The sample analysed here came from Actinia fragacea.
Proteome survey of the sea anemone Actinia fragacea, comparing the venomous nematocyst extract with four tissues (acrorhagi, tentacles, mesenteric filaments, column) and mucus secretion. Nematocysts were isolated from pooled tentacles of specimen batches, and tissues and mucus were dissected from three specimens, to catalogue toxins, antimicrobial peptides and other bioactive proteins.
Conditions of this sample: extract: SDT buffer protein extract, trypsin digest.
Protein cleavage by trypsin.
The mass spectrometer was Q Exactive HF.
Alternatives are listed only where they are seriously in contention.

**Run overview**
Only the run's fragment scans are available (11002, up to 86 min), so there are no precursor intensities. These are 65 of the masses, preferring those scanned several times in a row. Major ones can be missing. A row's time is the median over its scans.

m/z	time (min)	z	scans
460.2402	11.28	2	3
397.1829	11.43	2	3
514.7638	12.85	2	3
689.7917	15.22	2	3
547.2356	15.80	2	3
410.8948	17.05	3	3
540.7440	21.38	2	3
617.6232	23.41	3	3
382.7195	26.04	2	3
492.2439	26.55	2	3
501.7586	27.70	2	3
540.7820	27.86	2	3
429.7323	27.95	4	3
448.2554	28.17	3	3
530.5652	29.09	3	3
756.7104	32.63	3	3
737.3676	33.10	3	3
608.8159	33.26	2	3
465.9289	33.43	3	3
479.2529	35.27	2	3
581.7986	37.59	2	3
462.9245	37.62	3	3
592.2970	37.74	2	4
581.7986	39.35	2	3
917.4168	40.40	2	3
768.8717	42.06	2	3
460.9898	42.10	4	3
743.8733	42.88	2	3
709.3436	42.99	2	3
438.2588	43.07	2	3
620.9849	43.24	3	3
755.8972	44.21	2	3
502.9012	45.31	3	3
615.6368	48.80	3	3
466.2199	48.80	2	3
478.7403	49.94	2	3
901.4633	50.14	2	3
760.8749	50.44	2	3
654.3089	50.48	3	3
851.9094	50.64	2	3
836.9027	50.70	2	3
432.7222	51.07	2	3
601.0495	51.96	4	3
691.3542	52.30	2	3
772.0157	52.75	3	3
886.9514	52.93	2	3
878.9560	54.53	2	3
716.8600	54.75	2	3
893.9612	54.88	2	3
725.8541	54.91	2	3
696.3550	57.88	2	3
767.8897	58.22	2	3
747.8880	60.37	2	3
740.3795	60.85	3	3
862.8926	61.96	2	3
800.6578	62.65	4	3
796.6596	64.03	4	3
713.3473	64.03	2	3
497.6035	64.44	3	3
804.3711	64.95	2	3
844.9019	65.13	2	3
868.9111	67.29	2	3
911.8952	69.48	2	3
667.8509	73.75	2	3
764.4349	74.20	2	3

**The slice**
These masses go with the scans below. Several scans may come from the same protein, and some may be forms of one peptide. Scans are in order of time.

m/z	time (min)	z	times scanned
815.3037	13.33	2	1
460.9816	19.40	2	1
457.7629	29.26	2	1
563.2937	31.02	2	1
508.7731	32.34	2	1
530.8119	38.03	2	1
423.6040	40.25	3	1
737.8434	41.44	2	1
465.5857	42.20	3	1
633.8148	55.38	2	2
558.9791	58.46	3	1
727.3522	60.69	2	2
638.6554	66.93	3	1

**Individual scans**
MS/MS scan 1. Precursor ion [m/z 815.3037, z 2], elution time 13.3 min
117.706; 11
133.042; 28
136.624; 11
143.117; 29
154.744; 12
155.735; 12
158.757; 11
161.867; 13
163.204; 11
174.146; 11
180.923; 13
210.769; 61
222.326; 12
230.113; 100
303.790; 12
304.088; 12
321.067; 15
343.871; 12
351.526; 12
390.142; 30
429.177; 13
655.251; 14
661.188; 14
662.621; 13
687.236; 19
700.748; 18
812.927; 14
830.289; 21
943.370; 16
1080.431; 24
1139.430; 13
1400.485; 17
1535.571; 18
Candidate sequences:
1. AVC[+57.0215]C[+57.0215]SDHIHC[+57.0215]C[+57.0215]PN [firm]
Annotated peaks:
y2 +PN: 230.113
y3 +C[+57.0215]: 390.142
y5 +HC[+57.0215]: 687.236
y9: 1139.430
b7: 830.289
b8 +I: 943.370
b9 +H: 1080.431
b11 +C[+57.0215]C[+57.0215]: 1400.485
b11^2: 700.748
a2: 143.117
int(C[+57.0215]C[+57.0215]): 321.067
imm(C(cam)): 133.042

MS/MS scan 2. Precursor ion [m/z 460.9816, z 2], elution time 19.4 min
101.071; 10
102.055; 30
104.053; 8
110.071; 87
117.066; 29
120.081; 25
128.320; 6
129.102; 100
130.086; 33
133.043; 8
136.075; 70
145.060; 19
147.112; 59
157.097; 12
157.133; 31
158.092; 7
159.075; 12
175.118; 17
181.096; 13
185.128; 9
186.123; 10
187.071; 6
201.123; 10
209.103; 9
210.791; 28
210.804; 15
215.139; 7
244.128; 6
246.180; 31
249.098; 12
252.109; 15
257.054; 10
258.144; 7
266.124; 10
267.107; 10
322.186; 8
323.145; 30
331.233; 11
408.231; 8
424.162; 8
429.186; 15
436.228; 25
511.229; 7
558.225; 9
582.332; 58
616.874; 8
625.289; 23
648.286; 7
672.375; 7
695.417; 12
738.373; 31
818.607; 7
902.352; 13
Candidate sequences: unassigned

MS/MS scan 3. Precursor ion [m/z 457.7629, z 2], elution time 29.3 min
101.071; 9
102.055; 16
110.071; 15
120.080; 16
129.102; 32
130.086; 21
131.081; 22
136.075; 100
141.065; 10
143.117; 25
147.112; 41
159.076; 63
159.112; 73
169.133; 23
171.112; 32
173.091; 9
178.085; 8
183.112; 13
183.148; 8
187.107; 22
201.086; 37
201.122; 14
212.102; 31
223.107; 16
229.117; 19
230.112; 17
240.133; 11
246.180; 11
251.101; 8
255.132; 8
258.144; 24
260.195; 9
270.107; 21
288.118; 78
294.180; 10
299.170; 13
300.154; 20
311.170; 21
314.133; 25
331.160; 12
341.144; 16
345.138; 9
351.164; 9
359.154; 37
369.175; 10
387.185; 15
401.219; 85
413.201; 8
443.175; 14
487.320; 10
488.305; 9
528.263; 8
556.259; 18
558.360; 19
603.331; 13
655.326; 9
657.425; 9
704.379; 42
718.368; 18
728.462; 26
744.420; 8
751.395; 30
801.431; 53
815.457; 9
Candidate sequences:
1. IPTDELVK [firm]
Annotated peaks:
y1 +K: 147.112
y2 +V: 246.180
y4 +EL: 488.305
y5 +D: 603.331
y6 +T: 704.379
y7 +P: 801.431
y7^2: 401.219
b5: 556.259
y1-H2O: 129.102
y1-NH3: 130.086
b3-H2O: 294.180
a2: 183.148
a5: 528.263
int(PTD): 314.133
int(PTDE): 443.175
int(PTDELV): 655.326
imm(E): 102.055
Probably co-isolated: SVAVAGAVIK/2 at m/z 457.79, with b2 187.107, b3 258.144, y2 260.195, y5 487.320, y6 558.360, y7 657.425, y8 728.462

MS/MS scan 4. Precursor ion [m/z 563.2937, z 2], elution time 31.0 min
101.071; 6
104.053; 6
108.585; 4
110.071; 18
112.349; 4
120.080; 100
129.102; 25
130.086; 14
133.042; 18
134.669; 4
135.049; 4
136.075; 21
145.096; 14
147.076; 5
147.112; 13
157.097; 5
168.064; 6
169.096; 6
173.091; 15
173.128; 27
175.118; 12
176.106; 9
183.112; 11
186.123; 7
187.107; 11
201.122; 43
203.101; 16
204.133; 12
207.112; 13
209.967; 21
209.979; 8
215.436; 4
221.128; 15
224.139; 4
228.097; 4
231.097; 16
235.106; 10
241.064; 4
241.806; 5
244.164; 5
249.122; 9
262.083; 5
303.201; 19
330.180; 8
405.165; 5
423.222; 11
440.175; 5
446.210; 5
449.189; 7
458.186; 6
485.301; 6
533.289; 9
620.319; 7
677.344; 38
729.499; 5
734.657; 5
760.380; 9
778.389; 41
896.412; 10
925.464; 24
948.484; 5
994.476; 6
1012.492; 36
Candidate sequences:
1. ISFTGSTEVGK [firm]
Annotated peaks:
y1 +K: 147.112
y2 +G: 204.133
y3 +V: 303.201
y5 +TE: 533.289
y6 +S: 620.319
y7 +G: 677.344
y8 +T: 778.389
y9 +F: 925.464
y10 +S: 1012.492
b2 +IS: 201.122
y1-H2O: 129.102
y1-NH3: 130.086
y2-H2O: 186.123
y2-NH3: 187.107
y8-H2O: 760.380
y10-H2O: 994.476
b2-H2O: 183.112
b3-H2O: 330.180
a2: 173.128
int(VG): 157.097
int(TE-CO): 203.101
int(SF-CO): 207.112
int(FT-CO): 221.128
int(TE): 231.097
int(SF): 235.106
int(FT): 249.122
imm(F): 120.080

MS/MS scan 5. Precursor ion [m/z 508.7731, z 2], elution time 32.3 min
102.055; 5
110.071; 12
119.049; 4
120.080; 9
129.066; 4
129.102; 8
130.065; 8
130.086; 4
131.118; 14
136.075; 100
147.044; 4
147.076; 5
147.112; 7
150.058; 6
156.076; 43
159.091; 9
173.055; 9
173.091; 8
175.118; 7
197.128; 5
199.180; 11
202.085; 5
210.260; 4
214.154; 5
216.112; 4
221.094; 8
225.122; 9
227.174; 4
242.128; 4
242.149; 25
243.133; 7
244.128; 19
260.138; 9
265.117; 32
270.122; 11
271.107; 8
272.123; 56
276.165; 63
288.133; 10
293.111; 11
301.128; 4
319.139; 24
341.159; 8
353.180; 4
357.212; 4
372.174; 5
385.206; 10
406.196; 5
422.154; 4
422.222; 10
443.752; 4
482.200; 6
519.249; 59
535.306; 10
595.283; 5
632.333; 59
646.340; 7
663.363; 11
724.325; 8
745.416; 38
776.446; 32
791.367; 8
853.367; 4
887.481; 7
Candidate sequences:
1. DGVILGADTR [firm]
Annotated peaks:
y1 +R: 175.118
y2 +T: 276.165
y5 +GAD: 519.249
y6 +L: 632.333
y7 +I: 745.416
b2 +DG: 173.055
b3 +V: 272.123
b4 +I: 385.206
a3: 244.128
a4: 357.212
int(LGA): 242.149

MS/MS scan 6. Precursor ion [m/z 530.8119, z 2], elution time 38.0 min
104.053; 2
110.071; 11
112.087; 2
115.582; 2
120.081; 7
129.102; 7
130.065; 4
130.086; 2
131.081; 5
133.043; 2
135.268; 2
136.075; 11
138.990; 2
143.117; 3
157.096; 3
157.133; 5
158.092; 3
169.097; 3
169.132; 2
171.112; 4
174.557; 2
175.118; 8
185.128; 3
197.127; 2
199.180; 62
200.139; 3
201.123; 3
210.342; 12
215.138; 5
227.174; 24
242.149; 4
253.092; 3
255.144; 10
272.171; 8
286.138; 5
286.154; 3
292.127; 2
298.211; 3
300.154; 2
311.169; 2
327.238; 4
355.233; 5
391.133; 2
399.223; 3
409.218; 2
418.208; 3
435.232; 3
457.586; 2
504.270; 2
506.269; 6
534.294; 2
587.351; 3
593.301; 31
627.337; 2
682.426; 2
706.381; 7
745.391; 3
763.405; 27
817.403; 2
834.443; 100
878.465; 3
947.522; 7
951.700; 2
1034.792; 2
Candidate sequences:
1. IIAGISAYPR [firm]
Annotated peaks:
y1 +R: 175.118
y2 +P: 272.171
y3 +Y: 435.232
y4 +A: 506.269
y5 +S: 593.301
y6 +I: 706.381
y7 +G: 763.405
y8 +A: 834.443
y9 +I: 947.522
b2 +II: 227.174
b3 +A: 298.211
b4 +G: 355.233
y1-NH3: 158.092
y2-NH3: 255.144
y3-NH3: 418.208
y7-H2O: 745.391
a2: 199.180
a4: 327.238
int(GI-CO): 143.117
int(IA-CO): 157.133
int(GI): 171.112
int(IA): 185.128
int(IS): 201.123
int(IAG): 242.149
imm(R-NH3): 112.087
imm(Y): 136.075

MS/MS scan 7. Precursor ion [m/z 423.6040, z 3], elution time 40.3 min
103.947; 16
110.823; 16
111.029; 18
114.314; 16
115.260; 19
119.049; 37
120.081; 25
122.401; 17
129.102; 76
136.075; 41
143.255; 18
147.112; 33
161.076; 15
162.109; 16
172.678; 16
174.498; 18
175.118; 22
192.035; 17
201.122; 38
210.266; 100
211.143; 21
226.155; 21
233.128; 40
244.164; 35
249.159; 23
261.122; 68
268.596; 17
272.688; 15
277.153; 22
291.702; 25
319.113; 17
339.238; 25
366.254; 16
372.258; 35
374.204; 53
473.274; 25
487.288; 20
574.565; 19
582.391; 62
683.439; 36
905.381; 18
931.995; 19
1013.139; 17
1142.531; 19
Candidate sequences:
1. IPYIVTPIKPK [firm]
Annotated peaks:
y1 +K: 147.112
y2 +P: 244.164
y3 +K: 372.258
y5 +PI: 582.391
y5^2: 291.702
y6 +T: 683.439
b2 +IP: 211.143
b3 +Y: 374.204
b4 +I: 487.288
y1-H2O: 129.102
y2-H2O: 226.155
int(PIK): 339.238
int(PYIV): 473.274
imm(Y): 136.075

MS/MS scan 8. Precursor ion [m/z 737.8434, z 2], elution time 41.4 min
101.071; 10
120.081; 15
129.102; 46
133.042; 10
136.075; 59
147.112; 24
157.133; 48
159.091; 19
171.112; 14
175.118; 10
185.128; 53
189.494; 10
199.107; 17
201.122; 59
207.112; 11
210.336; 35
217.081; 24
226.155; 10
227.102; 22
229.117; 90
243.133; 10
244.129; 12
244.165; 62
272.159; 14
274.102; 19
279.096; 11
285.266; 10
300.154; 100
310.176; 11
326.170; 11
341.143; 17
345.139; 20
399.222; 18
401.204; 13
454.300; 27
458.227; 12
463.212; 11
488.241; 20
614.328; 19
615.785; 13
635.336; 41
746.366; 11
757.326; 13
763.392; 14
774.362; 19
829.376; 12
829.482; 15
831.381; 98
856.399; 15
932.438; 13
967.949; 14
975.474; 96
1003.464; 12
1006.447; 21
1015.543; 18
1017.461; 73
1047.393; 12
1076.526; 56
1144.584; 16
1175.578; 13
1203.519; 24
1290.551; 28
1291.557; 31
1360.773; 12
Candidate sequences:
1. LASGEWGC[+57.0215]C[+57.0215]PLPK [firm]
Annotated peaks:
y1 +K: 147.112
y2 +P: 244.165
y4 +PL: 454.300
y5 +C[+57.0215]: 614.328
y6 +C[+57.0215]: 774.362
y7 +G: 831.381
y8 +W: 1017.461
y10 +GE: 1203.519
y11 +S: 1290.551
b2 +LA: 185.128
b3 +S: 272.159
b5 +GE: 458.227
y1-H2O: 129.102
y2-H2O: 226.155
y6-NH3: 757.326
a2: 157.133
int(SGE): 274.102
int(ASGE): 345.139
imm(C(cam)): 133.042
imm(W): 159.091
y11 M+1: 1291.557

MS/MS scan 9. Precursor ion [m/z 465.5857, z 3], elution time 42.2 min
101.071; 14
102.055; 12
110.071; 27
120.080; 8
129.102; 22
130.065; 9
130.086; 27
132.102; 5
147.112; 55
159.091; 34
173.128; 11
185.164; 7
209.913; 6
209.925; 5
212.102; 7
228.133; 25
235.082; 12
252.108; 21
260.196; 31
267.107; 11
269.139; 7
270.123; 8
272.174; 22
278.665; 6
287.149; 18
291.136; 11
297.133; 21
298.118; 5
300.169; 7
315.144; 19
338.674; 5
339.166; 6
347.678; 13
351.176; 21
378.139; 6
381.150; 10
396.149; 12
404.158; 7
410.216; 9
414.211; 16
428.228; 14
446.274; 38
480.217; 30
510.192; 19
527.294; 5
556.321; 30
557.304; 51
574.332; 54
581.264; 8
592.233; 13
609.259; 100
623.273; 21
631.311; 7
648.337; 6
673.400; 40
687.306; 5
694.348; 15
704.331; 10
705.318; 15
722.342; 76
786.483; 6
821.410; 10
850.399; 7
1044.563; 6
Candidate sequences:
1. VNHEELVQWIK [firm]
Annotated peaks:
y1 +K: 147.112
y2 +I: 260.196
y3 +W: 446.274
y4 +Q: 574.332
y5 +V: 673.400
y6 +L: 786.483
y8 +EE: 1044.563
y10^2 +NH: 648.337
b3 +VNH: 351.176
b4 +E: 480.217
b5 +E: 609.259
b6 +L: 722.342
b7 +V: 821.410
y1-H2O: 129.102
y1-NH3: 130.086
y4-H2O: 556.321
y4-NH3: 557.304
b5-NH3: 592.233
b6-H2O: 704.331
b6-NH3: 705.318
a5: 581.264
a6: 694.348
int(VQ): 228.133
int(NH): 252.108
int(HE): 267.107
int(WI-CO): 272.174
int(QW-CO): 287.149
int(WI): 300.169
int(QW): 315.144
int(HEE-H2O): 378.139
int(NHE): 381.150
int(HEE): 396.149
int(VQW): 414.211
int(QWI): 428.228
int(NHEE): 510.192
int(LVQW): 527.294
imm(Q): 101.071
imm(E): 102.055
imm(H): 110.071
imm(W): 159.091

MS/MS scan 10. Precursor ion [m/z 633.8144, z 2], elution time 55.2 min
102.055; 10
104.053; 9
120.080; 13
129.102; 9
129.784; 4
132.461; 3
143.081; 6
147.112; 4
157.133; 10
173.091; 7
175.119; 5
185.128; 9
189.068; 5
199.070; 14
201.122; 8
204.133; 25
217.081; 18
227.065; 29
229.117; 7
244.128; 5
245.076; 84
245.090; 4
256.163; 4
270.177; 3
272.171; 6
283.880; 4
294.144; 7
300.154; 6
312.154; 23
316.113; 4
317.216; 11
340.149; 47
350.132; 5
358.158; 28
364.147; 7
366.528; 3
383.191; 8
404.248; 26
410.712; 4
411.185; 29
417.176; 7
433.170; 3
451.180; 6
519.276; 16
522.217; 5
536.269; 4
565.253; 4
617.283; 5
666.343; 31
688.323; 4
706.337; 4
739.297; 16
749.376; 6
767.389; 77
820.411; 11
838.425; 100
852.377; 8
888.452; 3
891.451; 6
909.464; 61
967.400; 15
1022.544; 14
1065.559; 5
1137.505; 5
Candidate sequences:
1. EDLAATFDSLGK [firm]
Annotated peaks:
y1 +K: 147.112
y2 +G: 204.133
y3 +L: 317.216
y4 +S: 404.248
y5 +D: 519.276
y6 +F: 666.343
y7 +T: 767.389
y8 +A: 838.425
y9 +A: 909.464
y10 +L: 1022.544
b2 +ED: 245.076
b3 +L: 358.158
y1-H2O: 129.102
y7-H2O: 749.376
y8-H2O: 820.411
y8-H2O^2: 410.712
y9-H2O: 891.451
b2-H2O: 227.065
b3-H2O: 340.149
b4-H2O: 411.185
a1: 102.055
a2: 217.081
int(AA): 143.081
int(LA-CO): 157.133
int(AT): 173.091
int(LA): 185.128
int(SL): 201.122
int(DL): 229.117
int(AAT): 244.128
int(LAA): 256.163
int(DLA): 300.154
int(FDS): 350.132
int(TFD): 364.147
int(TFDS): 451.180
imm(F): 120.080

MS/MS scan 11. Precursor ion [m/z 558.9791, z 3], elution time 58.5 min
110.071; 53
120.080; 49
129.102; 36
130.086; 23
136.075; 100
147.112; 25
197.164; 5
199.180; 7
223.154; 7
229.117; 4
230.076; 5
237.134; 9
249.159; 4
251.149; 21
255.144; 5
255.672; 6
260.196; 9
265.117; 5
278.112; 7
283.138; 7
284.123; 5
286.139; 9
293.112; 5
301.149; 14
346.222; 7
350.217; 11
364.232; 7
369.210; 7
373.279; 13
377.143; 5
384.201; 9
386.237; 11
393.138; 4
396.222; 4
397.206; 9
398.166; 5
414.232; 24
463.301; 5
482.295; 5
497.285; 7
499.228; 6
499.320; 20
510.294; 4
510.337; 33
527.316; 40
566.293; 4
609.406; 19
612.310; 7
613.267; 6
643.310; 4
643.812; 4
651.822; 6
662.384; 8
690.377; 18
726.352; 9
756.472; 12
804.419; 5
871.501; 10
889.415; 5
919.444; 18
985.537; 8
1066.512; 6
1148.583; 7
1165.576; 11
Candidate sequences:
1. KGDILYNDFVHLIK [firm]
Annotated peaks:
y1 +K: 147.112
y2 +I: 260.196
y3 +L: 373.279
y4 +H: 510.337
y4^2: 255.672
y5 +V: 609.406
y6 +F: 756.472
y7 +D: 871.501
y8 +N: 985.537
b3 +KGD: 301.149
b4 +I: 414.232
b5 +L: 527.316
b6 +Y: 690.377
b7 +N: 804.419
b8 +D: 919.444
b9 +F: 1066.512
b10 +V: 1165.576
b11^2 +H: 651.822
y1-H2O: 129.102
y1-NH3: 130.086
y9-NH3^2: 566.293
b3-H2O: 283.138
b3-NH3: 284.123
b4-H2O: 396.222
b4-NH3: 397.206
b5-NH3: 510.294
b11-NH3^2: 643.310
a4: 386.237
a5: 499.320
a6: 662.384
int(HL-CO): 223.154
int(DI): 229.117
int(ND): 230.076
int(VH): 237.134
int(HL): 251.149
int(YN): 278.112
int(GDI): 286.139
int(VHL): 350.217
int(HLI): 364.232
int(NDF): 377.143
int(FVH): 384.201
int(YND): 393.138
int(VHLI): 463.301
int(FVHL): 497.285
int(DFVH): 499.228
imm(H): 110.071
imm(F): 120.080
imm(Y): 136.075
b11-NH3^2 M+1: 643.812

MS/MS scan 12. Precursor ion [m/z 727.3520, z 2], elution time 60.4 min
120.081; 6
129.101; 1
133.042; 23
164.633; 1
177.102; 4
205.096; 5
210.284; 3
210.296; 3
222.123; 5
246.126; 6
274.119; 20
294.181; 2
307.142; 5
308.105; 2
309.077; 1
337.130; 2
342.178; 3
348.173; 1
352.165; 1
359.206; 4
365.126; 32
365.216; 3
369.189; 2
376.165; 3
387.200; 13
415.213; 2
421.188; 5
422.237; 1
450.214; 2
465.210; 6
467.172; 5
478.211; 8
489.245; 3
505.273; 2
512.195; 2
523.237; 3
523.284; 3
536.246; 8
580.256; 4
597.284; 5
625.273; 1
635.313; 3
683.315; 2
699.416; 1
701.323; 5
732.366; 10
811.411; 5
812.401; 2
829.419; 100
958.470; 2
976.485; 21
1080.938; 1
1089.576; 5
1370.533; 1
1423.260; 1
Candidate sequences:
1. GFC[+57.0215]LFPPVAGTC[+57.0215]K [firm]
Annotated peaks:
y2 +C[+57.0215]K: 307.142
y4 +GT: 465.210
y5 +A: 536.246
y6 +V: 635.313
y7 +P: 732.366
y8 +P: 829.419
y8^2: 415.213
y9 +F: 976.485
y10 +L: 1089.576
b2 +GF: 205.096
b3 +C[+57.0215]: 365.126
b4 +L: 478.211
b5 +F: 625.273
y1-H2O: 129.101
y8-H2O: 811.411
y9-H2O: 958.470
a2: 177.102
a3: 337.130
a4: 450.214
a5: 597.284
int(C[+57.0215]L-CO): 246.126
int(C[+57.0215]L): 274.119
int(PPV): 294.181
int(FC[+57.0215]): 308.105
int(FPP): 342.178
int(PPVA): 365.216
int(FC[+57.0215]L): 421.188
int(PPVAG): 422.237
int(PPVAGT): 523.284
imm(F): 120.081
imm(C(cam)): 133.042

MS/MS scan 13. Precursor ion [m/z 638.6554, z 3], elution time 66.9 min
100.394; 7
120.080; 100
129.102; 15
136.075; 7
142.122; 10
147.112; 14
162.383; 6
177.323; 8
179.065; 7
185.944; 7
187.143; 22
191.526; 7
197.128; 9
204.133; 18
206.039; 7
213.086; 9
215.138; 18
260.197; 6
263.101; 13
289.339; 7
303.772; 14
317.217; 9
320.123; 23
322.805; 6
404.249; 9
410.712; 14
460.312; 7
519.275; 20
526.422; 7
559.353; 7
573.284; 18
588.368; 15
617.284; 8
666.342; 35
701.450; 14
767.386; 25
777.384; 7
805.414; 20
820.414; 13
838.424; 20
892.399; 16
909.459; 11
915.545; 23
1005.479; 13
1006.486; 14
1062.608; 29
Compared with scan 10, the neutral mass is about 647.33 Da heavier. Recurring here: scan 10's y2, y3, y4, y5, y6, y7, y8 and y9. Moved by the same mass: scan 10's b2 to 892.399 (b8 here), b3 to 1005.479 (b9 here).
Candidate sequences:
1. DGFISKEDLAATFDSLGK [firm]
Annotated peaks:
y1 +K: 147.112
y2 +G: 204.133
y3 +L: 317.217
y4 +S: 404.249
y5 +D: 519.275
y6 +F: 666.342
y7 +T: 767.386
y8 +A: 838.424
y9 +A: 909.459
b3 +DGF: 320.123
b8: 892.399
b9 +L: 1005.479
y1-H2O: 129.102
y8-H2O: 820.414
y8-H2O^2: 410.712
int(FD): 263.101
imm(F): 120.080
b9 M+1: 1006.486

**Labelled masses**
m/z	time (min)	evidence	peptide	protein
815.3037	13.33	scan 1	AVC[+57.0215]C[+57.0215]SDHIHC[+57.0215]C[+57.0215]PN	Progranulin-like (A0A6P8IC93)
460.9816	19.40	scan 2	unknown	-
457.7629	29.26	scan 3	IPTDELVK	Reticulocalbin-3 (A0A6P8HWS6)
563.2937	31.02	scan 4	ISFTGSTEVGK	Retinal dehydrogenase 1-like (A0A6P8J5M4)
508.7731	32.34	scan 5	DGVILGADTR	Proteasome subunit beta (A0A6P8I530)
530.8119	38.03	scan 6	IIAGISAYPR	Serine hydroxymethyltransferase (A0A6P8HQA2)
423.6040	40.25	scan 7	IPYIVTPIKPK	Probable serine/threonine-protein kinase samkC (A0A6P8HVU1)
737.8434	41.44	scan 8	LASGEWGC[+57.0215]C[+57.0215]PLPK	Progranulin-like (A0A6P8IC93)
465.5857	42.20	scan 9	VNHEELVQWIK	Reticulocalbin-3 (A0A6P8HWS6)
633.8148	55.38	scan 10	EDLAATFDSLGK	Myosin regulatory light polypeptide 9-like (A0A6P8H882)
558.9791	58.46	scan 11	KGDILYNDFVHLIK	Myosin regulatory light polypeptide 9-like (A0A6P8H882)
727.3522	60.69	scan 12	GFC[+57.0215]LFPPVAGTC[+57.0215]K	KappaPI-actitoxin-Avd3e-like (A0A6P8HTQ4)
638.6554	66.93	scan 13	DGFISKEDLAATFDSLGK	Myosin regulatory light polypeptide 9-like (A0A6P8H882)

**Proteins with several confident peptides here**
- Scans 1 and 8: 2 peptides of Progranulin-like (LOC116298313, A0A6P8IC93, Actinia tenebrosa). These scans cover residues 141-166 of its 437 residues.
- Scans 3 and 9: 2 peptides of Reticulocalbin-3 (LOC116296008, A0A6P8HWS6, Actinia tenebrosa). These scans cover residues 91-101 and 127-134 of its 337 residues.
- Scans 10, 11 and 13: 3 peptides of Myosin regulatory light polypeptide 9-like (LOC116288977, A0A6P8H882, Actinia tenebrosa). These scans cover residues 48-65 and 153-166 of its 172 residues.